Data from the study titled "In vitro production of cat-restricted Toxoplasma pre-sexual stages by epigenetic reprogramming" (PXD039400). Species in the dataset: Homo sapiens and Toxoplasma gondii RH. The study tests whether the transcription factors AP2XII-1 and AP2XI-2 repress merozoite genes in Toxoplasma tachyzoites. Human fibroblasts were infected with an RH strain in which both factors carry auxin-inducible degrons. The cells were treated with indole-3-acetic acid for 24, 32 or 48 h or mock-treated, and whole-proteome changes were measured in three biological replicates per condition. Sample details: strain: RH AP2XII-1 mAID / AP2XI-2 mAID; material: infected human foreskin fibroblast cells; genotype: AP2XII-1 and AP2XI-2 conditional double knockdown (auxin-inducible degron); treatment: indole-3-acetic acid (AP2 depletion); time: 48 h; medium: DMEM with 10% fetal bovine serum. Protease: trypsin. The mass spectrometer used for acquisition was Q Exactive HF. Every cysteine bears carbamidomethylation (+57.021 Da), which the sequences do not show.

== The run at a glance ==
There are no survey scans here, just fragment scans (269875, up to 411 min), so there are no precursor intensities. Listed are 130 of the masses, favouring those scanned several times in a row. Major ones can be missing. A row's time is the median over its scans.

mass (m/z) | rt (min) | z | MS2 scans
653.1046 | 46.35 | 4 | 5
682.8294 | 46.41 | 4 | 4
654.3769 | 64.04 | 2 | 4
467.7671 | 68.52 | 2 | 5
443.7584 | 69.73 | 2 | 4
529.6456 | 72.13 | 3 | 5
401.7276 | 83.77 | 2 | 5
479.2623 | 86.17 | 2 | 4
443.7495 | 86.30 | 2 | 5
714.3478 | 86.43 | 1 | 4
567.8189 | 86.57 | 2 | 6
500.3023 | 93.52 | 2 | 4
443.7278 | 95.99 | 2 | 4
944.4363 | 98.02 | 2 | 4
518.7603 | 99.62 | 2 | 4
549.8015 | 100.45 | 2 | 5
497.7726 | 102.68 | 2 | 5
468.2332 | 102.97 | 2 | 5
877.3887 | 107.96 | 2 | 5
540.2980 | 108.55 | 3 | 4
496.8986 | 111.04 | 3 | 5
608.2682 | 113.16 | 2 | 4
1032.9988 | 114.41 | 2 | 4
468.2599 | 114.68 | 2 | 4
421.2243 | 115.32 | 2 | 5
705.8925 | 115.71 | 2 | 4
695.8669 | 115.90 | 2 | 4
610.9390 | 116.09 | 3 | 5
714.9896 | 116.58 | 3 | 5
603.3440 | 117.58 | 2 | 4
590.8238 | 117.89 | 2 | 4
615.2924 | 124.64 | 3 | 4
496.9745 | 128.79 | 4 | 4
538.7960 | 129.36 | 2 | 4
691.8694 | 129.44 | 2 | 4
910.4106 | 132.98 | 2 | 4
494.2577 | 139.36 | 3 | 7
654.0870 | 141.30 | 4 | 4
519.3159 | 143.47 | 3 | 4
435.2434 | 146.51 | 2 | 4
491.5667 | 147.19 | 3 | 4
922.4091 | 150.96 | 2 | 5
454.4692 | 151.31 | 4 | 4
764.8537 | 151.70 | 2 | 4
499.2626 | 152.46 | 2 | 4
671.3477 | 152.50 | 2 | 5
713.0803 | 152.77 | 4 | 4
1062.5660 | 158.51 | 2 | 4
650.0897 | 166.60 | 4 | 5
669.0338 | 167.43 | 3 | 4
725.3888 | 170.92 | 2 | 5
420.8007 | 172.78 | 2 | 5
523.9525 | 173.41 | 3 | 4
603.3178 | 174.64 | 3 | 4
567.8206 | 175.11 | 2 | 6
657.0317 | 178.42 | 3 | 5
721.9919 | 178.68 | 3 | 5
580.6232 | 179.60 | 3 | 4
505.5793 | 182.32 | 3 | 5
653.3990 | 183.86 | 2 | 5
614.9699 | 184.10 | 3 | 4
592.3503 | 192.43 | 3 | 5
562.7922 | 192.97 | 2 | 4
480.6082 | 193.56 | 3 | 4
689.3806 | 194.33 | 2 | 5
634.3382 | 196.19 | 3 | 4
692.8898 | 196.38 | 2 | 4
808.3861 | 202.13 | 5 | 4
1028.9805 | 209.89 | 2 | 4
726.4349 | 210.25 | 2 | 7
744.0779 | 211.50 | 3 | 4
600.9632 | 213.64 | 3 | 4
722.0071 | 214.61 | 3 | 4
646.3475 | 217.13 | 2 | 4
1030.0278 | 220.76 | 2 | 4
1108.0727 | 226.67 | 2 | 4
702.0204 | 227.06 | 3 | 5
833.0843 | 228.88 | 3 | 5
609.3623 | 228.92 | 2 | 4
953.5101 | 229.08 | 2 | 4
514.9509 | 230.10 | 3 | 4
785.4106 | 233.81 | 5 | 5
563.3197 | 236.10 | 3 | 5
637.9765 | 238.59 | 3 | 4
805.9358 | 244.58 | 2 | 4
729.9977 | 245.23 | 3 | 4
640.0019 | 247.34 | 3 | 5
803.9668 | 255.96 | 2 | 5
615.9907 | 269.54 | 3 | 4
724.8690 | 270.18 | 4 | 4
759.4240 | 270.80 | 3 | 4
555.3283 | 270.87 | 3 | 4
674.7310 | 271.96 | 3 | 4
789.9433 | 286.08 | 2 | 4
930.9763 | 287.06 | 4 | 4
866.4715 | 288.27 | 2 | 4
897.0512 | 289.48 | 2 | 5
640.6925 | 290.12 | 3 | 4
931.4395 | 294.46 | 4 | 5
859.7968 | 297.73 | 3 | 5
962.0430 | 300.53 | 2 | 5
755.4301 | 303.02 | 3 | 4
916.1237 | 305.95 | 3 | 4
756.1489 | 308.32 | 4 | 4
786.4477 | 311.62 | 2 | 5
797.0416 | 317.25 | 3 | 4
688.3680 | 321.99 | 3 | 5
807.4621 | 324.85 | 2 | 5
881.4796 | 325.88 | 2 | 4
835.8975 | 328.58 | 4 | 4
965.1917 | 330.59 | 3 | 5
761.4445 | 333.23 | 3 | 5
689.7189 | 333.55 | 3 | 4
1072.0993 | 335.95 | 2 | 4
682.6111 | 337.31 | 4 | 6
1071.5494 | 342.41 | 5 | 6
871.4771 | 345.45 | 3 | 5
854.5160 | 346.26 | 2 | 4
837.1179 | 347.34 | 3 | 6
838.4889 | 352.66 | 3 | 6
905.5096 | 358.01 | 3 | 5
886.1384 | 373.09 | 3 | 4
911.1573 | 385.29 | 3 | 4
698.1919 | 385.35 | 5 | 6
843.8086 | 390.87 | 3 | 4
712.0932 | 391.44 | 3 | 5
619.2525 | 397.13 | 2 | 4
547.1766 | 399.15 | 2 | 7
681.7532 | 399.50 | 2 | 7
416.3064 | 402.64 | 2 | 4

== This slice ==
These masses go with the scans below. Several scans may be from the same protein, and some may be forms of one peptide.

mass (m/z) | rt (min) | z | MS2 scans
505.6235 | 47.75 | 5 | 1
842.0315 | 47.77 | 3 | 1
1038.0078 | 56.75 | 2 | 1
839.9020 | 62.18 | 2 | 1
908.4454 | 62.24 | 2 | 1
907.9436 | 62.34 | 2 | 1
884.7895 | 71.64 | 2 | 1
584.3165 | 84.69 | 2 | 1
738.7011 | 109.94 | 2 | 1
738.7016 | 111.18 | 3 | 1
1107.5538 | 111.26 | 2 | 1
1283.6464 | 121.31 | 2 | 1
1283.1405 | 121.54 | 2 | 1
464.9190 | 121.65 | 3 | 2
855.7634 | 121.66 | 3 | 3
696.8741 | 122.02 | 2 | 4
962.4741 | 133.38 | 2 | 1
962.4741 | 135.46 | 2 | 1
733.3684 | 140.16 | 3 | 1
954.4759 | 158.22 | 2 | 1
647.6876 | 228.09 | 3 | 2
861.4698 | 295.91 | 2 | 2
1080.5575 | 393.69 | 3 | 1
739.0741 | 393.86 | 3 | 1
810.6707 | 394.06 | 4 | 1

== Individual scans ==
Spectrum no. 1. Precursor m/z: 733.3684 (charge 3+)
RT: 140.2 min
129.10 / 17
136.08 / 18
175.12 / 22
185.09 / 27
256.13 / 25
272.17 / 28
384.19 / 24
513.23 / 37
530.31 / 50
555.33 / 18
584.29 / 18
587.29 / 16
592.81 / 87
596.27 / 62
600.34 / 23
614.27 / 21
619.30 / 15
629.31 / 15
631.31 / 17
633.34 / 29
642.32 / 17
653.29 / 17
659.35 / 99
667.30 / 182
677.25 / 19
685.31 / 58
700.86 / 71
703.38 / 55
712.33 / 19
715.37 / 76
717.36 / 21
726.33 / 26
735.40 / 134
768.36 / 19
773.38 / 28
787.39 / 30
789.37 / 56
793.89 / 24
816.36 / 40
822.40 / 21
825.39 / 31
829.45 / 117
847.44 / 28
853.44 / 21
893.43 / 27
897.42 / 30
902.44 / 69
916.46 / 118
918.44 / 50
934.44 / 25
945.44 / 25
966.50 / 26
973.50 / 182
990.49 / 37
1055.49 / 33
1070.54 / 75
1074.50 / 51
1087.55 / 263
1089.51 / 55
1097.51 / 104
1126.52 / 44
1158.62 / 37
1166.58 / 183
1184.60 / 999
Assignment: (+42.01)-AAAQETAMVVPNGSGLELQNR, probability 99%
From: Transporter, major facilitator family protein (TGRH88_007130, A0A7J6KCL8, Toxoplasma gondii)
Assigned peaks: 175.12 is y1 | 530.31 is y4 | 659.35 is y5 | 829.45 is y7 | 973.50 is y9 | 1087.55 is y10 | 1184.60 is y11 | 592.81 is y11^2+ | 185.09 is b2 | 256.13 is b3 | 384.19 is b4 | 513.23 is b5 | 614.27 is b6 | 685.31 is b7 | 816.36 is b8 | 642.32 is y5-NH3 | 1070.54 is y10-NH3 | 1166.58 is y11-H2O | 584.29 is y11-NH3^2+ | 633.34 is y12-H2O^2+ | 596.27 is b6-H2O | 667.30 is b7-H2O | 897.42 is b9-H2O

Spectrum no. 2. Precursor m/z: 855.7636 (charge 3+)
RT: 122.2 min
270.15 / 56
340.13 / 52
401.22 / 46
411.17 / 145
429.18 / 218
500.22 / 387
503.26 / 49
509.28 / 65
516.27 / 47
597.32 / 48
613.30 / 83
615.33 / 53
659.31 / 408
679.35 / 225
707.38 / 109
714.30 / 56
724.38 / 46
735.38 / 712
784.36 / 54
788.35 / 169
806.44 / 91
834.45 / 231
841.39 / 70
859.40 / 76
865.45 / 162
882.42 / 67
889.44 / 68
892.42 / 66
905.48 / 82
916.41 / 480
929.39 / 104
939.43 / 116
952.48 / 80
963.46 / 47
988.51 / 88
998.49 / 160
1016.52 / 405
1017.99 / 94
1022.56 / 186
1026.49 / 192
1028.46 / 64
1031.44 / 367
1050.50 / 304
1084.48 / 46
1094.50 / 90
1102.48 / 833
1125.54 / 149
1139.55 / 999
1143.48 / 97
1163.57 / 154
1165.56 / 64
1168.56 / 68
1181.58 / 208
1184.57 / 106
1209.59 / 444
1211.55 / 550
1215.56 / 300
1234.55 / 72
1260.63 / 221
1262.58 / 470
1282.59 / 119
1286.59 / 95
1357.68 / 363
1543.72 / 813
Assignment: SSLLDVSGKEPADEDPRAPSPEVAV, probability 90%
From: Transporter, major facilitator family protein (TGRH88_007130, A0A7J6KCL8, Toxoplasma gondii)
Assigned peaks: 1022.56 is y10 | 516.27 is b5 | 615.33 is b6 | 1016.52 is b10 | 1543.72 is b15 | 1026.49 is b20^2+ | 1139.55 is b22^2+ | 270.15 is b3-H2O | 597.32 is b6-H2O | 1017.99 is b20-NH3^2+ | 509.28 is internal PRAPS

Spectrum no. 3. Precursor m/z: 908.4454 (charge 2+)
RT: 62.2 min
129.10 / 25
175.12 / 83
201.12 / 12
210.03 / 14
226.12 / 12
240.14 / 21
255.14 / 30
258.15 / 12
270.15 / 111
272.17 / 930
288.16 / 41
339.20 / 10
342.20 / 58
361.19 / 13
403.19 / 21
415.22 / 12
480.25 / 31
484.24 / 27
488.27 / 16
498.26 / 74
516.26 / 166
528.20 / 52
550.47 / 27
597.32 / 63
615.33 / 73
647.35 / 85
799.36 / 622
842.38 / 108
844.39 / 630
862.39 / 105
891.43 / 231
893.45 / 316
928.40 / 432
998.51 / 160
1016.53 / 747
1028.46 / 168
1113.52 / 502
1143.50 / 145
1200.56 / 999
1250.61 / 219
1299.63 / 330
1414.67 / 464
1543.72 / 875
Assignment: SSLLDVSGKEPADEDPR with an M+1 precursor, probability 99%
From: Transporter, major facilitator family protein (TGRH88_007130, A0A7J6KCL8, Toxoplasma gondii)
Assigned peaks: 175.12 is y1 | 272.17 is y2 | 799.36 is y7 | 928.40 is y8 | 1113.52 is y10 | 1200.56 is y11 | 288.16 is b3 | 516.26 is b5 | 615.33 is b6 | 1016.53 is b10 | 1543.72 is b15 | 255.14 is y2-NH3 | 270.15 is b3-H2O | 498.26 is b5-H2O | 998.51 is b10-H2O | 488.27 is a5 | 201.12 is internal SL | 240.14 is internal KE-H2O | 258.15 is internal KE | 342.20 is internal LLD | 415.22 is internal LDVS | 528.20 is internal PADED

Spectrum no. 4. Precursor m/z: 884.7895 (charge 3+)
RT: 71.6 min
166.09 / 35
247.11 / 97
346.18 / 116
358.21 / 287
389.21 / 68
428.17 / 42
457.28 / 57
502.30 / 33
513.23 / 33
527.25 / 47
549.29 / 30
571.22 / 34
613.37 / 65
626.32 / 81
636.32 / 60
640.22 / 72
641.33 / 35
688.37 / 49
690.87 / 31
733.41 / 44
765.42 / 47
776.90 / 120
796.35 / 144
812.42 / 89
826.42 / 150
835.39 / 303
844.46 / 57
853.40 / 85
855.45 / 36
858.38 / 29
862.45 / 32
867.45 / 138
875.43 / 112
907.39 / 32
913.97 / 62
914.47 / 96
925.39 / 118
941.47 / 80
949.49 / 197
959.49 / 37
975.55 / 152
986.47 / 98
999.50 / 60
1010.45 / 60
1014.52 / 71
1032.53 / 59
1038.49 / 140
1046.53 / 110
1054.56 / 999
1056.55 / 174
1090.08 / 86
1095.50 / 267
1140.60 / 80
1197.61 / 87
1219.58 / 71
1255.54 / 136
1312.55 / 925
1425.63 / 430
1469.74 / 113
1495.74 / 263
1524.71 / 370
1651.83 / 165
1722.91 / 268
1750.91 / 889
Assignment: SAVDTAPLAGSSQGSRPATAVDGVVPNK, probability 90%
From: Transporter, major facilitator family protein (TGRH88_007130, A0A7J6KCL8, Toxoplasma gondii)
Assigned peaks: 358.21 is y3 | 457.28 is y4 | 613.37 is y6 | 913.97 is y19^2+ | 949.49 is y20^2+ | 1054.56 is y22^2+ | 1090.08 is y23^2+ | 1140.60 is y24^2+ | 527.25 is b6-H2O | 914.47 is y19^2+ M+1

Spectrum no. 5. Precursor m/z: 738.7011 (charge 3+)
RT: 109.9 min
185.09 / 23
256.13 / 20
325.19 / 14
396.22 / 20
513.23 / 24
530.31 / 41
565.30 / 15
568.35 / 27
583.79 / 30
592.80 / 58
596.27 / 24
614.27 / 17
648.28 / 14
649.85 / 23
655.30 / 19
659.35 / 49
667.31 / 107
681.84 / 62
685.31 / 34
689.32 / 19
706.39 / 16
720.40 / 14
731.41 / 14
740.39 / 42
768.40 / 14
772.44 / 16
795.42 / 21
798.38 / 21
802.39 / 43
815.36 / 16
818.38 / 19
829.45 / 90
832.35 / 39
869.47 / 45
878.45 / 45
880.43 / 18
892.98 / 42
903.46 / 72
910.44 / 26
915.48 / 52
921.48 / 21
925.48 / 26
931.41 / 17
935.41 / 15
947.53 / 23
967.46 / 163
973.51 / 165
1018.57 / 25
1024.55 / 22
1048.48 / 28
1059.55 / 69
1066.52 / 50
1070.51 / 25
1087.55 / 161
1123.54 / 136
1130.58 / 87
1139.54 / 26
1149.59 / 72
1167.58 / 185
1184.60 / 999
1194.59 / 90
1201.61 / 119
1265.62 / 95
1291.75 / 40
Against scan 1, the neutral mass is about 16.00 Da heavier. The peaks in common include that scan's b7, y4, y5, y7, y9, y10, y11 and y11^2+. Shifted by that mass: that scan's b8 to 832.35.
Assignment: (+42.01)-AAAQETAM(+15.99)VVPNGSGLELQNR, probability 99%
From: Transporter, major facilitator family protein (TGRH88_007130, A0A7J6KCL8, Toxoplasma gondii)
Assigned peaks: 530.31 is y4 | 659.35 is y5 | 772.44 is y6 | 829.45 is y7 | 973.51 is y9 | 1087.55 is y10 | 1184.60 is y11 | 592.80 is y11^2+ | 185.09 is b2 | 256.13 is b3 | 513.23 is b5 | 614.27 is b6 | 685.31 is b7 | 832.35 is b8 | 931.41 is b9 | 1070.51 is y10-NH3 | 1167.58 is y11-NH3 | 583.79 is y11-H2O^2+ | 596.27 is b6-H2O | 667.31 is b7-H2O

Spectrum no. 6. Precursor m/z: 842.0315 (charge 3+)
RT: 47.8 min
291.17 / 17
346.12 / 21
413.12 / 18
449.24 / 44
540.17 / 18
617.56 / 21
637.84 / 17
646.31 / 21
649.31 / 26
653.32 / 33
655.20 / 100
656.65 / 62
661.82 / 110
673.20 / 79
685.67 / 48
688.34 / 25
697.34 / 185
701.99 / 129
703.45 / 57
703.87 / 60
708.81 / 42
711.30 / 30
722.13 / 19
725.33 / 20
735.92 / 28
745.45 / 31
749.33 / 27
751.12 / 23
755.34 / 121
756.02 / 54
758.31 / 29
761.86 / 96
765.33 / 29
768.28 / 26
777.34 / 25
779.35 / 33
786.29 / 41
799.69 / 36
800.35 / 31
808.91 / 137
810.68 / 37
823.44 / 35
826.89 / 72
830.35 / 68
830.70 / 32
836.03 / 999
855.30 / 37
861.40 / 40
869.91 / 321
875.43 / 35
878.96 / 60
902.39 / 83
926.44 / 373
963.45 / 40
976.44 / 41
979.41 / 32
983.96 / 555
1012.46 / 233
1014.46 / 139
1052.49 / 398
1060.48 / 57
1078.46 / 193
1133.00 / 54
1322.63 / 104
Assignment: EMCHDLSEEAPGRPHEAESAGSK, probability 99%
From: Transporter, major facilitator family protein (TGRH88_007130, A0A7J6KCL8, Toxoplasma gondii)
Assigned peaks: 291.17 is y3 | 449.24 is y5 | 649.31 is y7 | 1012.46 is y10 | 1322.63 is y13 | 661.82 is y13^2+ | 697.34 is y14^2+ | 761.86 is y15^2+ | 869.91 is y17^2+ | 926.44 is y18^2+ | 983.96 is y19^2+ | 1052.49 is y20^2+ | 673.20 is b5 | 786.29 is b6 | 653.32 is y13-NH3^2+ | 688.34 is y14-H2O^2+ | 861.40 is y17-NH3^2+ | 540.17 is b4-H2O | 655.20 is b5-H2O | 768.28 is b6-H2O | 855.30 is b7-H2O | 836.03 is p-H2O^3+ | 413.12 is internal CHD

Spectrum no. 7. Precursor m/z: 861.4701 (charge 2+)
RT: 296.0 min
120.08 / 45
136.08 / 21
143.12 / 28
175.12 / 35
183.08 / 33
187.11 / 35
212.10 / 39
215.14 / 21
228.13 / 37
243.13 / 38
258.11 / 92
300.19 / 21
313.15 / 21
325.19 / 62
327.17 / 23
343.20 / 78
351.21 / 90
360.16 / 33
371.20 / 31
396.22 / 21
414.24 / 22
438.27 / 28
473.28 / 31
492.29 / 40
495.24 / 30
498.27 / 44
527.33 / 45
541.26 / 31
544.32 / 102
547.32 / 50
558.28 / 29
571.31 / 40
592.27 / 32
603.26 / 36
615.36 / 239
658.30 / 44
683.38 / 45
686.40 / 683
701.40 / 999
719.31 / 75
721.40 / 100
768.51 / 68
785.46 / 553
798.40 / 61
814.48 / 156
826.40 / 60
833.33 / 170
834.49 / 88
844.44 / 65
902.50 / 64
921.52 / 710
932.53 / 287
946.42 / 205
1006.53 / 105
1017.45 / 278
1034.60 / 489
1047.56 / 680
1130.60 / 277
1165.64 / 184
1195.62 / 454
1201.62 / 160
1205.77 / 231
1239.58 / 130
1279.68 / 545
Assignment: SVLNIM(+15.99)SFLPGPVFGK, probability 99%
From: Transporter, major facilitator family protein (TGRH88_007130, A0A7J6KCL8, Toxoplasma gondii)
Assigned peaks: 351.21 is y3 | 547.32 is y5 | 701.40 is y7 | 814.48 is y8 | 1195.62 is y11 | 187.11 is b2 | 300.19 is b3 | 414.24 is b4 | 527.33 is b5 | 396.22 is b4-H2O | 498.27 is internal PGPVF | 120.08 is Imm-F

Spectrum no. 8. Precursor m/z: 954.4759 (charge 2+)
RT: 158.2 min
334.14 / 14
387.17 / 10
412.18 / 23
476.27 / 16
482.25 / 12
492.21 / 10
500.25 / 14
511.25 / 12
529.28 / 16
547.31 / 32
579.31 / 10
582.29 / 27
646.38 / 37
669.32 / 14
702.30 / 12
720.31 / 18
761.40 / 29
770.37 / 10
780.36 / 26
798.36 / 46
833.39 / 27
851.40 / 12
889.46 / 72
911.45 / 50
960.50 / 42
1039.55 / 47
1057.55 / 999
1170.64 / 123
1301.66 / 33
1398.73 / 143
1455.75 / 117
Assignment: TSYTGPMLPAGADVASELK, probability 99%
From: Transporter, major facilitator family protein (TGRH88_007130, A0A7J6KCL8, Toxoplasma gondii)
Assigned peaks: 476.27 is y4 | 547.31 is y5 | 646.38 is y6 | 761.40 is y7 | 889.46 is y9 | 960.50 is y10 | 1057.55 is y11 | 529.28 is y11^2+ | 1170.64 is y12 | 1398.73 is y14 | 1455.75 is y15 | 851.40 is b8 | 1039.55 is y11-H2O | 334.14 is b3-H2O | 492.21 is b5-H2O | 720.31 is b7-H2O | 833.39 is b8-H2O | 387.17 is internal TGPM | 412.18 is internal PAGAD | 511.25 is internal PAGADV

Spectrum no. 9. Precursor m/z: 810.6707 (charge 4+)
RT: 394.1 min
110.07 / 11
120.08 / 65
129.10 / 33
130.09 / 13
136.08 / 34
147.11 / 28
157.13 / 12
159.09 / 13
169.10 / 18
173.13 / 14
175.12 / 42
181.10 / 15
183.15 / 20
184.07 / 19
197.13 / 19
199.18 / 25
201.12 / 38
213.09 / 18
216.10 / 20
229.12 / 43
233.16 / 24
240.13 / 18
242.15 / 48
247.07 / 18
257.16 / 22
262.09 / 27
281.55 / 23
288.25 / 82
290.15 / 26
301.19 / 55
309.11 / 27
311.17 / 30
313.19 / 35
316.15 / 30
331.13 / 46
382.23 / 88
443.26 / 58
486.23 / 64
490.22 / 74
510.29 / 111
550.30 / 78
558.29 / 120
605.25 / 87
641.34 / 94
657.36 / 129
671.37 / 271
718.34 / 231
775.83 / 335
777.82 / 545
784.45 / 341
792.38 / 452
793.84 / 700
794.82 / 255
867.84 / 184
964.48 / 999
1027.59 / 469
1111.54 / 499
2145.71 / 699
Assignment: NM(+15.99)INNLYTATFSAHFISSAISGVLLDAAGPK, probability 90%
From: Transporter, major facilitator family protein (TGRH88_007130, A0A7J6KCL8, Toxoplasma gondii)
Assigned peaks: 147.11 is y1 | 301.19 is y3 | 443.26 is y5 | 558.29 is y6 | 671.37 is y7 | 784.45 is y8 | 1027.59 is y11 | 262.09 is b2 | 129.10 is y1-H2O | 130.09 is y1-NH3 | 311.17 is b3-CH4SO | 110.07 is Imm-H | 120.08 is Imm-F | 136.08 is Imm-Y

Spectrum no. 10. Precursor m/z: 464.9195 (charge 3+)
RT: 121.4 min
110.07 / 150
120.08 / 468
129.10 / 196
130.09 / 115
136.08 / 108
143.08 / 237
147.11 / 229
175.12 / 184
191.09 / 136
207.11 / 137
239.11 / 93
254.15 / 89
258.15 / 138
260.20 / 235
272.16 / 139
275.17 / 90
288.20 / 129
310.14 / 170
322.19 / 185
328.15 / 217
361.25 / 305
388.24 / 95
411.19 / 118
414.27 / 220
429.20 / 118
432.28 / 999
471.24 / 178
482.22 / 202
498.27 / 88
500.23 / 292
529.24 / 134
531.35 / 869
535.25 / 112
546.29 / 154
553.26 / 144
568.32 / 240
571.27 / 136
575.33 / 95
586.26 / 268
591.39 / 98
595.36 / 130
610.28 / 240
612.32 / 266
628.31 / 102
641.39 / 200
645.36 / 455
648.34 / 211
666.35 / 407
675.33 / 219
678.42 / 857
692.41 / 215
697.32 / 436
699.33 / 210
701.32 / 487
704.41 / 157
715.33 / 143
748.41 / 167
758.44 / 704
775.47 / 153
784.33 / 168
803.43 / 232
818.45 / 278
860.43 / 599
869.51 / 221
Assignment: TPETAAGSFVATLK, probability 98%
From: Transporter, major facilitator family protein (TGRH88_007130, A0A7J6KCL8, Toxoplasma gondii)
Assigned peaks: 147.11 is y1 | 260.20 is y2 | 361.25 is y3 | 432.28 is y4 | 531.35 is y5 | 678.42 is y6 | 328.15 is b3 | 429.20 is b4 | 500.23 is b5 | 571.27 is b6 | 715.33 is b8 | 129.10 is y1-H2O | 130.09 is y1-NH3 | 414.27 is y4-H2O | 310.14 is b3-H2O | 411.19 is b4-H2O | 482.22 is b5-H2O | 553.26 is b6-H2O | 610.28 is b7-H2O | 697.32 is b8-H2O | 143.08 is internal AA | 254.15 is internal VAT-H2O | 272.16 is internal VAT | 120.08 is Imm-F

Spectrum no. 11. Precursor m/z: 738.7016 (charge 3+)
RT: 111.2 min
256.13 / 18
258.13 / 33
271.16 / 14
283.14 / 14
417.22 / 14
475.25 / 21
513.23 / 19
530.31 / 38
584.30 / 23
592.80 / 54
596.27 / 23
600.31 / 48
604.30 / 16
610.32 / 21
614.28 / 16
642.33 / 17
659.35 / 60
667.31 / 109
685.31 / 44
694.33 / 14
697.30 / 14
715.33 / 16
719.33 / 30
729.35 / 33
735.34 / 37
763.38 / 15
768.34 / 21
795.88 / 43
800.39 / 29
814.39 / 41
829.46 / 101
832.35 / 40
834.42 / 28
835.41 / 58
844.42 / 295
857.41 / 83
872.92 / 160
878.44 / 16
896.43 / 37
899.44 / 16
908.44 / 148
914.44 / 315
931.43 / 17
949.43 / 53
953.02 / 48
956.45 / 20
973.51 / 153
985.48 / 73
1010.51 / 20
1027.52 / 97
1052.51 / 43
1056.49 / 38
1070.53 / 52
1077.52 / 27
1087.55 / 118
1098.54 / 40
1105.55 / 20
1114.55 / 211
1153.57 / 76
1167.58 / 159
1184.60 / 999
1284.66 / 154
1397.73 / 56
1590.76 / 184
Same precursor as scan 5. The peaks in common include scan 5's b9, y4, y5, y7, y9, y10, y11 and y11^2+.
Assignment: (+42.01)-AAAQETAM(+15.99)VVPNGSGLELQNR, probability 99%
From: Transporter, major facilitator family protein (TGRH88_007130, A0A7J6KCL8, Toxoplasma gondii)
Assigned peaks: 417.22 is y3 | 530.31 is y4 | 659.35 is y5 | 829.46 is y7 | 973.51 is y9 | 1087.55 is y10 | 1184.60 is y11 | 592.80 is y11^2+ | 642.33 is y12^2+ | 256.13 is b3 | 513.23 is b5 | 614.28 is b6 | 685.31 is b7 | 832.35 is b8 | 931.43 is b9 | 1070.53 is y10-NH3 | 1167.58 is y11-NH3 | 584.30 is y11-NH3^2+ | 596.27 is b6-H2O | 667.31 is b7-H2O
Further peaks fit a co-eluting peptide: VIDTQAGELGLSLGGAEGTSHAK (3+), giving 600.31 is y6 | 729.35 is y7 | 800.39 is y8 | 857.41 is y9 | 914.44 is y10 | 1027.52 is y11 | 1114.55 is y12 | 1284.66 is y14

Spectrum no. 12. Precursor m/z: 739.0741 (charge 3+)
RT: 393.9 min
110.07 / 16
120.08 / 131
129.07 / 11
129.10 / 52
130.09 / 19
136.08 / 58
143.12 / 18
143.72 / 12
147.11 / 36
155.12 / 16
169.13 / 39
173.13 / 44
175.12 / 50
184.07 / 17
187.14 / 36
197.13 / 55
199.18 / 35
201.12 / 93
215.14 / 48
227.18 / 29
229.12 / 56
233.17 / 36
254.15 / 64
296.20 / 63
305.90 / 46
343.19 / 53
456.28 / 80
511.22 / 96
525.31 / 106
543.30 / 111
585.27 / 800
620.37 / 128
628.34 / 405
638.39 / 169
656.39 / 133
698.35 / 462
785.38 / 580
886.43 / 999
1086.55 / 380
Assignment: LTGLASLIGGVFSLTSIGW(+31.99)YK, probability 85%
From: Transporter, major facilitator family protein (TGRH88_007130, A0A7J6KCL8, Toxoplasma gondii)
Assigned peaks: 147.11 is y1 | 585.27 is y4 | 698.35 is y5 | 785.38 is y6 | 886.43 is y7 | 1086.55 is y9 | 215.14 is b2 | 456.28 is b5 | 129.10 is y1-H2O | 130.09 is y1-NH3 | 511.22 is y3-NH3 | 197.13 is b2-H2O | 254.15 is b3-H2O | 525.31 is b6-H2O | 638.39 is b7-H2O | 187.14 is a2 | 173.13 is internal SL-CO | 199.18 is internal LI-CO | 201.12 is internal SL | 227.18 is internal LI | 120.08 is Imm-F | 136.08 is Imm-Y

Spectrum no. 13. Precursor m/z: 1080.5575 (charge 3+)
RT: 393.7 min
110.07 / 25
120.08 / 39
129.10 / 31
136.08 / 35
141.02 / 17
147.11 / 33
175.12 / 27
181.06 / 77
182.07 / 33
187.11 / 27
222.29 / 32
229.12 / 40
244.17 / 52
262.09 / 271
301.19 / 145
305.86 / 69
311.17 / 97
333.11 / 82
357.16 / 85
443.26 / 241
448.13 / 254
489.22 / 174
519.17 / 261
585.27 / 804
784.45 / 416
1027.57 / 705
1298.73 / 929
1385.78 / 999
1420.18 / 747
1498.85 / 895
Same neutral mass as scan 9, in a different charge state and at about the same time. Recurring here: scan 9's b2, y1, y3, y5, y8 and y11.
Assignment: NM(+15.99)INNLYTATFSAHFISSAISGVLLDAAGPK, probability 90%
From: Transporter, major facilitator family protein (TGRH88_007130, A0A7J6KCL8, Toxoplasma gondii)
Assigned peaks: 147.11 is y1 | 244.17 is y2 | 301.19 is y3 | 443.26 is y5 | 784.45 is y8 | 1027.57 is y11 | 1298.73 is y14 | 1385.78 is y15 | 1498.85 is y16 | 262.09 is b2 | 489.22 is b4 | 129.10 is y1-H2O | 311.17 is b3-CH4SO | 357.16 is b3-H2O | 229.12 is internal LD | 110.07 is Imm-H | 120.08 is Imm-F | 136.08 is Imm-Y

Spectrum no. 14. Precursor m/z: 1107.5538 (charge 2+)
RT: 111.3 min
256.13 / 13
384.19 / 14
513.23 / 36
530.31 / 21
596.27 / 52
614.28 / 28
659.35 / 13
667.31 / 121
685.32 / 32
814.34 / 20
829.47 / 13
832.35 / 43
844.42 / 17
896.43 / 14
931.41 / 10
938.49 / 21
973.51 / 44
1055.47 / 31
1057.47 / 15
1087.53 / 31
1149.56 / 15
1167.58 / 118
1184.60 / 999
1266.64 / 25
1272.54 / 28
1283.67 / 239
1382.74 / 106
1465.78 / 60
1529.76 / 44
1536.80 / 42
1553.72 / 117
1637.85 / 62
The same neutral mass as scan 11, in a different charge state and at about the same time. The peaks in common include that scan's b6, b7, b8, b9, y4, y5, y9 and y11.
Assignment: (+42.01)-AAAQETAM(+15.99)VVPNGSGLELQNR, probability 90%
From: Transporter, major facilitator family protein (TGRH88_007130, A0A7J6KCL8, Toxoplasma gondii)
Assigned peaks: 530.31 is y4 | 659.35 is y5 | 973.51 is y9 | 1184.60 is y11 | 1283.67 is y12 | 1382.74 is y13 | 1529.76 is y14 | 256.13 is b3 | 384.19 is b4 | 513.23 is b5 | 614.28 is b6 | 685.32 is b7 | 832.35 is b8 | 931.41 is b9 | 1167.58 is y11-NH3 | 1266.64 is y12-NH3 | 1465.78 is y14-CH4SO | 596.27 is b6-H2O | 667.31 is b7-H2O | 814.34 is b8-H2O

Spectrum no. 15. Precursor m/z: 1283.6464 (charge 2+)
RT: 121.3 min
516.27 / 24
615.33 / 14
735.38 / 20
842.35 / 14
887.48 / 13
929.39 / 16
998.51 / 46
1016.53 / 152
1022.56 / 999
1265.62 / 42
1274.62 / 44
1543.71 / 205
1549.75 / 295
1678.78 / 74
Assignment: SSLLDVSGKEPADEDPRAPSPEVAV with an M+1 precursor, probability 60%
From: Transporter, major facilitator family protein (TGRH88_007130, A0A7J6KCL8, Toxoplasma gondii), if the peptide is right
Assigned peaks: 1022.56 is y10 | 1549.75 is y15 | 1678.78 is y16 | 516.27 is b5 | 615.33 is b6 | 887.48 is b9 | 1016.53 is b10 | 1543.71 is b15 | 998.51 is b10-H2O | 1274.62 is p-NH3^2+

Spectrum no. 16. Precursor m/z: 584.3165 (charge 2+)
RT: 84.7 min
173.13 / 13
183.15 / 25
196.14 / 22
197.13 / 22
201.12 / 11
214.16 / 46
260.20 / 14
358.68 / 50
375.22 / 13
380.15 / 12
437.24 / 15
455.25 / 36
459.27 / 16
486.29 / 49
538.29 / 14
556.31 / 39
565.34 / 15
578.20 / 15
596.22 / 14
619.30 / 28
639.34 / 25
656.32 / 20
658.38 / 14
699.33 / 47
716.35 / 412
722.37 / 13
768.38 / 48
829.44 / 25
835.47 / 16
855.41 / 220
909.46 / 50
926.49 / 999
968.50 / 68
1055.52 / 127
Assignment: QIPIPCGLNR, probability 90%
From: Transporter, major facilitator family protein (TGRH88_007130, A0A7J6KCL8, Toxoplasma gondii)
Assigned peaks: 459.27 is y4 | 619.30 is y5 | 716.35 is y6 | 358.68 is y6^2+ | 829.44 is y7 | 926.49 is y8 | 699.33 is y6-NH3 | 909.46 is y8-NH3 | 214.16 is a2
Further peaks fit a co-eluting peptide: LSISETYDLK (2+), giving 201.12 is b2 | 260.20 is y2 | 375.22 is y3 | 538.29 is y4 | 639.34 is y5 | 768.38 is y6 | 855.41 is y7 | 968.50 is y8 | 1055.52 is y9

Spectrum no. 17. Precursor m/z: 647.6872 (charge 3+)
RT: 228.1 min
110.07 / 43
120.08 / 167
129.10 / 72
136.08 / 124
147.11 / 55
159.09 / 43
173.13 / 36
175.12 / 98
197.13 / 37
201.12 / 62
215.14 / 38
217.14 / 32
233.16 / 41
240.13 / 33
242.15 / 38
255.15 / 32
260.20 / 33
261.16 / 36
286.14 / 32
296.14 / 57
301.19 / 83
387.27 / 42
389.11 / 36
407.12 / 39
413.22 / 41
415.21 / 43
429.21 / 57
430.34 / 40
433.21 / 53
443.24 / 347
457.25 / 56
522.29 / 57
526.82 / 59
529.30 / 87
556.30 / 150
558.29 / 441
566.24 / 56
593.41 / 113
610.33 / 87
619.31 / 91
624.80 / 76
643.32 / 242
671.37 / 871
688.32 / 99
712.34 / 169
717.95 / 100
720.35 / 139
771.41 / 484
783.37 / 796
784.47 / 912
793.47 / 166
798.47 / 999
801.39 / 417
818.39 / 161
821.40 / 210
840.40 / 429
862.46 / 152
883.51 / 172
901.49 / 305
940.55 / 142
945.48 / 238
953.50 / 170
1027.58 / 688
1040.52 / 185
Against scan 13, the neutral mass is about 1298.61 Da lighter. The peaks in common include scan 13's y1, y3 and y11.
Assignment: SAHFISSAISGVLLDAAGPK, probability 99%
From: Transporter, major facilitator family protein (TGRH88_007130, A0A7J6KCL8, Toxoplasma gondii)
Assigned peaks: 147.11 is y1 | 301.19 is y3 | 558.29 is y6 | 671.37 is y7 | 940.55 is y10 | 1027.58 is y11 | 296.14 is b3 | 556.30 is b5 | 643.32 is b6 | 801.39 is b8 | 129.10 is y1-H2O | 712.34 is b7-H2O | 783.37 is b8-H2O | 1040.52 is b11-H2O | 173.13 is internal IS-CO | 201.12 is internal IS | 233.16 is internal FI-CO | 261.16 is internal FI | 110.07 is Imm-H | 120.08 is Imm-F

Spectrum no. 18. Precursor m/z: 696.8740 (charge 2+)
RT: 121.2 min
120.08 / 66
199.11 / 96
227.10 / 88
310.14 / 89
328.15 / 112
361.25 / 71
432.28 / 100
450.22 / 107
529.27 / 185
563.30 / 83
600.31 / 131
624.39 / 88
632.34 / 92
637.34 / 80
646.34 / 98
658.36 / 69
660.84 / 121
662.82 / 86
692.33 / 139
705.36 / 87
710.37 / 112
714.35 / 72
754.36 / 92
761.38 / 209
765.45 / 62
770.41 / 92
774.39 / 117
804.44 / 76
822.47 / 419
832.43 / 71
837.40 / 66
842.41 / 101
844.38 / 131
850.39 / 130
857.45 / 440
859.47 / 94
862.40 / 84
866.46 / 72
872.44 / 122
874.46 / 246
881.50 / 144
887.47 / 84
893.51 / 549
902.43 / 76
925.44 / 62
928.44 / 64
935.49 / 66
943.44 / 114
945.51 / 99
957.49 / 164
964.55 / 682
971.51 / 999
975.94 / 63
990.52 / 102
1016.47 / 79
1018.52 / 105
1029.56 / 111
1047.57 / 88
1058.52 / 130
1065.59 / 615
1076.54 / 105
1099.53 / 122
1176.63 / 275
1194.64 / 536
Same neutral mass as scan 10, at another charge and at about the same time. Recurring here: that scan's b3, y3 and y4.
Assignment: TPETAAGSFVATLK, probability 99%
From: Transporter, major facilitator family protein (TGRH88_007130, A0A7J6KCL8, Toxoplasma gondii)
Assigned peaks: 361.25 is y3 | 432.28 is y4 | 765.45 is y7 | 822.47 is y8 | 893.51 is y9 | 964.55 is y10 | 1065.59 is y11 | 1194.64 is y12 | 199.11 is b2 | 328.15 is b3 | 862.40 is b9 | 1176.63 is y12-H2O | 637.34 is y13-H2O^2+ | 310.14 is b3-H2O | 844.38 is b9-H2O | 227.10 is internal PE | 120.08 is Imm-F

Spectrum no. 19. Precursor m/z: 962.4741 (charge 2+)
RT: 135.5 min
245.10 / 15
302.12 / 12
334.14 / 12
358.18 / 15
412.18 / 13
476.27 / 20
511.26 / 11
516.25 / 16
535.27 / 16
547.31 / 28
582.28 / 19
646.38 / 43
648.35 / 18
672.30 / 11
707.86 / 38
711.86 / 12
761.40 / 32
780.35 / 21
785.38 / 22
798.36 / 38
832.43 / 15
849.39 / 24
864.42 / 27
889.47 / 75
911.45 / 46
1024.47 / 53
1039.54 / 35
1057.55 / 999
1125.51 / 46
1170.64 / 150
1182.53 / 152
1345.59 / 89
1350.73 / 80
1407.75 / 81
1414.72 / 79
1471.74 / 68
Compared with scan 8, the neutral mass is about 16.00 Da heavier. Recurring here: that scan's y4, y5, y6, y7, y9, y11 and y12. Moved by the same mass: that scan's y14 to 1414.72, y15 to 1471.74.
Assignment: TSYTGPM(+15.99)LPAGADVASELK, probability 99%
From: Transporter, major facilitator family protein (TGRH88_007130, A0A7J6KCL8, Toxoplasma gondii)
Assigned peaks: 476.27 is y4 | 547.31 is y5 | 646.38 is y6 | 761.40 is y7 | 832.43 is y8 | 889.47 is y9 | 1057.55 is y11 | 1170.64 is y12 | 1414.72 is y14 | 707.86 is y14^2+ | 1471.74 is y15 | 1039.54 is y11-H2O | 1350.73 is y14-CH4SO | 1407.75 is y15-CH4SO | 334.14 is b3-H2O | 849.39 is b8-H2O | 245.10 is internal PM(+15.99) | 302.12 is internal GPM(+15.99) | 358.18 is internal PM(+15.99)L | 412.18 is internal PAGAD | 511.26 is internal PAGADV

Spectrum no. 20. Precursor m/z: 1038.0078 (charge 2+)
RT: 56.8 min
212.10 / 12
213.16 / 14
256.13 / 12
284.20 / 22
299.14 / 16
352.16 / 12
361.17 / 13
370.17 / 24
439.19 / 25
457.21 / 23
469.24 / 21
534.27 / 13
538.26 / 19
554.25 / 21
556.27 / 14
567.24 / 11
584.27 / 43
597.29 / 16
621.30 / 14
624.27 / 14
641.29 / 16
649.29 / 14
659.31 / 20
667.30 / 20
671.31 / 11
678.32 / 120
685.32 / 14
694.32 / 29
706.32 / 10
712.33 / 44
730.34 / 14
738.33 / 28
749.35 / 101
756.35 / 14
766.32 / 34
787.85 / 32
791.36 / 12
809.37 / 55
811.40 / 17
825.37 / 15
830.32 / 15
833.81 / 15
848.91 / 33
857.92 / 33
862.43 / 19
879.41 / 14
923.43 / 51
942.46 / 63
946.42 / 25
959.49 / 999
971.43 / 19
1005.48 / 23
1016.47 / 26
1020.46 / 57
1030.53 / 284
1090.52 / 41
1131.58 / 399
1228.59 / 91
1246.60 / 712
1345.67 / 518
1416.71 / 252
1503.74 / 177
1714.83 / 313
Assignment: SSVSPNSAVDTAPLAGSSQGSR, probability 99%
From: Transporter, major facilitator family protein (TGRH88_007130, A0A7J6KCL8, Toxoplasma gondii)
Assigned peaks: 534.27 is y5 | 621.30 is y6 | 678.32 is y7 | 749.35 is y8 | 862.43 is y9 | 959.49 is y10 | 1030.53 is y11 | 1131.58 is y12 | 1246.60 is y13 | 1345.67 is y14 | 1416.71 is y15 | 1503.74 is y16 | 1714.83 is y18 | 857.92 is y18^2+ | 361.17 is b4 | 730.34 is b8 | 942.46 is y10-NH3 | 1228.59 is y13-H2O | 848.91 is y18-H2O^2+ | 256.13 is b3-H2O | 554.25 is b6-H2O | 641.29 is b7-H2O | 712.33 is b8-H2O | 811.40 is b9-H2O | 212.10 is internal PN | 299.14 is internal SPN | 370.17 is internal PNSA | 469.24 is internal PNSAV | 584.27 is internal PNSAVD

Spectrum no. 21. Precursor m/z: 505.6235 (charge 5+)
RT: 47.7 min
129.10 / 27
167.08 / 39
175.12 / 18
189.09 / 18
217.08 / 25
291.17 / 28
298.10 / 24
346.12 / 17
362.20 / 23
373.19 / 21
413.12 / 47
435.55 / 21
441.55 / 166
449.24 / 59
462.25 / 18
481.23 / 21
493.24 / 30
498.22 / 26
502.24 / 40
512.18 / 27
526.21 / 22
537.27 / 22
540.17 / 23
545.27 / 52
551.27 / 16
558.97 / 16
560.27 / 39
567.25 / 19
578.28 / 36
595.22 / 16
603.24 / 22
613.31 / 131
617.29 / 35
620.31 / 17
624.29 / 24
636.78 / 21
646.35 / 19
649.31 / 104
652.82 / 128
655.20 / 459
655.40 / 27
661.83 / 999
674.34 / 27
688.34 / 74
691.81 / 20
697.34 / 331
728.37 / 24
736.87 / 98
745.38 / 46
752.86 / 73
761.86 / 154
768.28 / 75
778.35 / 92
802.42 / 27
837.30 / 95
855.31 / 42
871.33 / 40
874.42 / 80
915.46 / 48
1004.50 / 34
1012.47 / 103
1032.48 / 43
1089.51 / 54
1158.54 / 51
Same neutral mass as scan 6, at another charge and at about the same time. The peaks in common include scan 6's y3, y5, y7, y10, y13^2+, y14^2+ and y15^2+.
Assignment: EMCHDLSEEAPGRPHEAESAGSK, probability 99%
From: Transporter, major facilitator family protein (TGRH88_007130, A0A7J6KCL8, Toxoplasma gondii)
Assigned peaks: 291.17 is y3 | 362.20 is y4 | 449.24 is y5 | 578.28 is y6 | 649.31 is y7 | 778.35 is y8 | 1012.47 is y10 | 613.31 is y12^2+ | 661.83 is y13^2+ | 441.55 is y13^3+ | 697.34 is y14^2+ | 761.86 is y15^2+ | 551.27 is y16^3+ | 129.10 is y1-H2O | 560.27 is y6-H2O | 498.22 is y10-NH3^2+ | 652.82 is y13-H2O^2+ | 688.34 is y14-H2O^2+ | 752.86 is y15-H2O^2+ | 540.17 is b4-H2O | 655.20 is b5-H2O | 768.28 is b6-H2O | 855.31 is b7-H2O | 189.09 is internal SE-CO | 217.08 is internal SE | 298.10 is internal CH | 346.12 is internal SEE | 413.12 is internal CHD | 526.21 is internal CHDL

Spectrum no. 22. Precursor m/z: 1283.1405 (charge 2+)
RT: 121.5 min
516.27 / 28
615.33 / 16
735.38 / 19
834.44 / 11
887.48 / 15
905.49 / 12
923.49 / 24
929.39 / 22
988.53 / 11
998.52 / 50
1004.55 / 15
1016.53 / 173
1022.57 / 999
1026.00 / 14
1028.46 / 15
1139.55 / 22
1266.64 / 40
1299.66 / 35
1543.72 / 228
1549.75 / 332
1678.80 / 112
The same neutral mass as scan 2, at another charge. Recurring here: that scan's b5, b6, b10, b15, b22^2+ and y10.
Assignment: SSLLDVSGKEPADEDPRAPSPEVAV, probability 90%
From: Transporter, major facilitator family protein (TGRH88_007130, A0A7J6KCL8, Toxoplasma gondii)
Assigned peaks: 1022.57 is y10 | 1266.64 is y12 | 1549.75 is y15 | 1678.80 is y16 | 516.27 is b5 | 615.33 is b6 | 887.48 is b9 | 1016.53 is b10 | 1299.66 is b13 | 1543.72 is b15 | 1139.55 is b22^2+ | 1004.55 is y10-H2O | 998.52 is b10-H2O | 988.53 is a10

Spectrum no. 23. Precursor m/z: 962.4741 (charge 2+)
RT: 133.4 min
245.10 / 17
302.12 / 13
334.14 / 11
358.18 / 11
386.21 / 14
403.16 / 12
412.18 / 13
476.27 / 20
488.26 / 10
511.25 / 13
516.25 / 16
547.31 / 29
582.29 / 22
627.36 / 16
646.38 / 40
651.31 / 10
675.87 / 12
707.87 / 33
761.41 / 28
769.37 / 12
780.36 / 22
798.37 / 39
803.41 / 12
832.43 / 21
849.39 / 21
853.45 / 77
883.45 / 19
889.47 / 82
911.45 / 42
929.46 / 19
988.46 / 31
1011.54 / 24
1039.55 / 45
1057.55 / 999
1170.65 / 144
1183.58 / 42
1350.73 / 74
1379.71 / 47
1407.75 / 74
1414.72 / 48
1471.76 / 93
Same precursor as scan 19, but 2 min earlier. Shared peaks include that scan's y7, y8, y9, y11, y12, y14, y14^2+ and y15.
Assignment: TSYTGPM(+15.99)LPAGADVASELK, probability 99%
From: Transporter, major facilitator family protein (TGRH88_007130, A0A7J6KCL8, Toxoplasma gondii)
Assigned peaks: 476.27 is y4 | 547.31 is y5 | 646.38 is y6 | 761.41 is y7 | 832.43 is y8 | 889.47 is y9 | 1057.55 is y11 | 1170.65 is y12 | 1414.72 is y14 | 707.87 is y14^2+ | 1471.76 is y15 | 1039.55 is y11-H2O | 1350.73 is y14-CH4SO | 675.87 is y14-CH4SO^2+ | 1407.75 is y15-CH4SO | 334.14 is b3-H2O | 849.39 is b8-H2O | 245.10 is internal PM(+15.99) | 302.12 is internal GPM(+15.99) | 358.18 is internal PM(+15.99)L | 403.16 is internal TGPM(+15.99) | 412.18 is internal PAGAD | 511.25 is internal PAGADV

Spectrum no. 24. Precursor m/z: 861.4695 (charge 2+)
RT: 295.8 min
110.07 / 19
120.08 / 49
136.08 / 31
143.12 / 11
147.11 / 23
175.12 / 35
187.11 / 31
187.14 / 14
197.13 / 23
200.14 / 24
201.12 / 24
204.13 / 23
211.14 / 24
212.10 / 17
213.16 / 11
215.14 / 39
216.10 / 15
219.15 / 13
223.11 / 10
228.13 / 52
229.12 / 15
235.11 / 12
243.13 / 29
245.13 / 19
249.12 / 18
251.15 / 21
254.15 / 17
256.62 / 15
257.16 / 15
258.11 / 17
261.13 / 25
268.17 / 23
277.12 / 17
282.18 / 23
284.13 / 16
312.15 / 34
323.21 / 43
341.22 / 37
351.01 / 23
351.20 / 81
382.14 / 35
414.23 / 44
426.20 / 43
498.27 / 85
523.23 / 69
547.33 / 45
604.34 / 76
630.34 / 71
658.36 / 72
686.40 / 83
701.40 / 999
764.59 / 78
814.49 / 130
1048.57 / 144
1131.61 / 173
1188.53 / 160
Same precursor as scan 7 and at about the same time. Shared peaks include scan 7's b2, b4, y3, y5, y7 and y8.
Assignment: SVLNIM(+15.99)SFLPGPVFGK, probability 99%
From: Transporter, major facilitator family protein (TGRH88_007130, A0A7J6KCL8, Toxoplasma gondii)
Assigned peaks: 147.11 is y1 | 204.13 is y2 | 351.20 is y3 | 547.33 is y5 | 604.34 is y6 | 701.40 is y7 | 814.49 is y8 | 187.11 is b2 | 414.23 is b4 | 282.18 is b3-H2O | 197.13 is internal PV | 200.14 is internal LN-CO | 211.14 is internal LP | 213.16 is internal VL | 228.13 is internal LN | 235.11 is internal SF | 254.15 is internal GPV | 261.13 is internal IM(+15.99) | 268.17 is internal LPG | 498.27 is internal PGPVF | 120.08 is Imm-F

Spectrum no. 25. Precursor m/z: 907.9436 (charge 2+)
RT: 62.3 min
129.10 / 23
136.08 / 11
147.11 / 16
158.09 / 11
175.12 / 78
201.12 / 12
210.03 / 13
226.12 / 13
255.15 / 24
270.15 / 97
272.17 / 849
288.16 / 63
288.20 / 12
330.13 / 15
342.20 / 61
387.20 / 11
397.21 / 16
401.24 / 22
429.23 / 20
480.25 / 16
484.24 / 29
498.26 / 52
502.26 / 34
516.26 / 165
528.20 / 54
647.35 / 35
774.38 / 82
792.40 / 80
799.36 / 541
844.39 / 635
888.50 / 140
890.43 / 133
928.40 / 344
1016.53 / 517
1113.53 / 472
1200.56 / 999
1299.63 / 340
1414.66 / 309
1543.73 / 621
Against scan 22, the neutral mass is about 750.39 Da lighter. The peaks in common include scan 22's b5, b10, b13 and b15. Moved by the same mass: that scan's y10 to 272.17 (y2 here), y15 to 799.36 (y7 here), y16 to 928.40 (y8 here).
Assignment: SSLLDVSGKEPADEDPR, probability 99%
From: Transporter, major facilitator family protein (TGRH88_007130, A0A7J6KCL8, Toxoplasma gondii)
Assigned peaks: 175.12 is y1 | 272.17 is y2 | 387.20 is y3 | 799.36 is y7 | 928.40 is y8 | 1113.53 is y10 | 1200.56 is y11 | 1414.66 is y13 | 288.16 is b3 | 401.24 is b4 | 516.26 is b5 | 1016.53 is b10 | 1299.63 is b13 | 1543.73 is b15 | 158.09 is y1-NH3 | 255.15 is y2-NH3 | 270.15 is b3-H2O | 498.26 is b5-H2O | 201.12 is internal SL | 342.20 is internal LLD | 429.23 is internal SLLD | 528.20 is internal PADED

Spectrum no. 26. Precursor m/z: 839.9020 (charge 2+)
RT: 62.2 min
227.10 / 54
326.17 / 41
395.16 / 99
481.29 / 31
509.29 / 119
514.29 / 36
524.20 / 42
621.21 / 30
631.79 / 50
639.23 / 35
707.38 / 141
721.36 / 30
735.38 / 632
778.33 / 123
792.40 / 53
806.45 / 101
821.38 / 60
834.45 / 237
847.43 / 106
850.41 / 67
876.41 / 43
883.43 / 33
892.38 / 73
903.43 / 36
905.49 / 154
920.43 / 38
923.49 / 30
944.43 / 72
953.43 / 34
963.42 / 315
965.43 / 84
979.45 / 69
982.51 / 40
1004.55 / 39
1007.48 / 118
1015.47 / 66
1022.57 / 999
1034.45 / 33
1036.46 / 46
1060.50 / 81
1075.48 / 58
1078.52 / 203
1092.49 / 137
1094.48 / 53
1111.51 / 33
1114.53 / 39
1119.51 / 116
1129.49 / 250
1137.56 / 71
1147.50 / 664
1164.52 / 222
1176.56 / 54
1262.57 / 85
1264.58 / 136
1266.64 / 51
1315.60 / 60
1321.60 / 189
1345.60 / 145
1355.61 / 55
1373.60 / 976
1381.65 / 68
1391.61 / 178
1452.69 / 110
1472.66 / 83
Assignment: EPADEDPRAPSPEVAV, probability 90%
From: Transporter, major facilitator family protein (TGRH88_007130, A0A7J6KCL8, Toxoplasma gondii)
Assigned peaks: 514.29 is y5 | 1022.57 is y10 | 1266.64 is y12 | 1381.65 is y13 | 1452.69 is y14 | 227.10 is b2 | 1262.57 is b12 | 631.79 is b12^2+ | 1391.61 is b13 | 1004.55 is y10-H2O | 395.16 is b4-H2O | 524.20 is b5-H2O | 639.23 is b6-H2O | 892.38 is b8-H2O | 963.42 is b9-H2O | 1147.50 is b11-H2O | 1373.60 is b13-H2O | 1472.66 is b14-H2O | 326.17 is internal PEV | 509.29 is internal PRAPS

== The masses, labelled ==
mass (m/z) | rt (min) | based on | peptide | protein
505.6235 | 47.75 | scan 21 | EMCHDLSEEAPGRPHEAESAGSK | Transporter, major facilitator family protein (A0A7J6KCL8)
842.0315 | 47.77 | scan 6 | EMCHDLSEEAPGRPHEAESAGSK | Transporter, major facilitator family protein (A0A7J6KCL8)
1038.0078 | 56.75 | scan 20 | SSVSPNSAVDTAPLAGSSQGSR | Transporter, major facilitator family protein (A0A7J6KCL8)
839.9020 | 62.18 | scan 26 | EPADEDPRAPSPEVAV | Transporter, major facilitator family protein (A0A7J6KCL8)
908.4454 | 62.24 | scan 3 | SSLLDVSGKEPADEDPR with an M+1 precursor | Transporter, major facilitator family protein (A0A7J6KCL8)
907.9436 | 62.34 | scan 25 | SSLLDVSGKEPADEDPR | Transporter, major facilitator family protein (A0A7J6KCL8)
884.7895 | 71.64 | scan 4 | SAVDTAPLAGSSQGSRPATAVDGVVPNK | Transporter, major facilitator family protein (A0A7J6KCL8)
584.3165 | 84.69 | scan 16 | QIPIPCGLNR | Transporter, major facilitator family protein (A0A7J6KCL8)
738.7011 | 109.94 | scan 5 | (+42.01)-AAAQETAM(+15.99)VVPNGSGLELQNR | Transporter, major facilitator family protein (A0A7J6KCL8)
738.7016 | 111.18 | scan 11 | (+42.01)-AAAQETAM(+15.99)VVPNGSGLELQNR | Transporter, major facilitator family protein (A0A7J6KCL8)
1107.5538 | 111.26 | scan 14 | (+42.01)-AAAQETAM(+15.99)VVPNGSGLELQNR | Transporter, major facilitator family protein (A0A7J6KCL8)
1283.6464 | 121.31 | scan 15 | SSLLDVSGKEPADEDPRAPSPEVAV with an M+1 precursor (uncertain) | Transporter, major facilitator family protein (A0A7J6KCL8), if the peptide is right
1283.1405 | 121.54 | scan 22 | SSLLDVSGKEPADEDPRAPSPEVAV | Transporter, major facilitator family protein (A0A7J6KCL8)
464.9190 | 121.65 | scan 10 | TPETAAGSFVATLK | Transporter, major facilitator family protein (A0A7J6KCL8)
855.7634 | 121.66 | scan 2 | SSLLDVSGKEPADEDPRAPSPEVAV | Transporter, major facilitator family protein (A0A7J6KCL8)
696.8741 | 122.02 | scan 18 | TPETAAGSFVATLK | Transporter, major facilitator family protein (A0A7J6KCL8)
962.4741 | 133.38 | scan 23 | TSYTGPM(+15.99)LPAGADVASELK | Transporter, major facilitator family protein (A0A7J6KCL8)
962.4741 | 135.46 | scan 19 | TSYTGPM(+15.99)LPAGADVASELK | Transporter, major facilitator family protein (A0A7J6KCL8)
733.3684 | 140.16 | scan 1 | (+42.01)-AAAQETAMVVPNGSGLELQNR | Transporter, major facilitator family protein (A0A7J6KCL8)
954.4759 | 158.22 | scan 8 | TSYTGPMLPAGADVASELK | Transporter, major facilitator family protein (A0A7J6KCL8)
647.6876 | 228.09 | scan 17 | SAHFISSAISGVLLDAAGPK | Transporter, major facilitator family protein (A0A7J6KCL8)
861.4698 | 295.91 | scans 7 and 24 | SVLNIM(+15.99)SFLPGPVFGK | Transporter, major facilitator family protein (A0A7J6KCL8)
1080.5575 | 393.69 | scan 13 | NM(+15.99)INNLYTATFSAHFISSAISGVLLDAAGPK | Transporter, major facilitator family protein (A0A7J6KCL8)
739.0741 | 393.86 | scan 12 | LTGLASLIGGVFSLTSIGW(+31.99)YK | Transporter, major facilitator family protein (A0A7J6KCL8)
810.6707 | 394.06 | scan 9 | NM(+15.99)INNLYTATFSAHFISSAISGVLLDAAGPK | Transporter, major facilitator family protein (A0A7J6KCL8)

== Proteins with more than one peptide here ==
- Scans 1, 2, 3, 4, 5, 6, 7, 8, 9, 10, 11, 12, 13, 14, 16, 17, 18, 19, 20, 21, 22, 23, 24, 25 and 26: 14 peptides of Transporter, major facilitator family protein (TGRH88_007130, A0A7J6KCL8, Toxoplasma gondii). These scans cover residues 2-56, 69-78, 141-171, 315-370, 412-427, 494-514 and 564-588 of its 588 residues. Scan 15 may belong here too.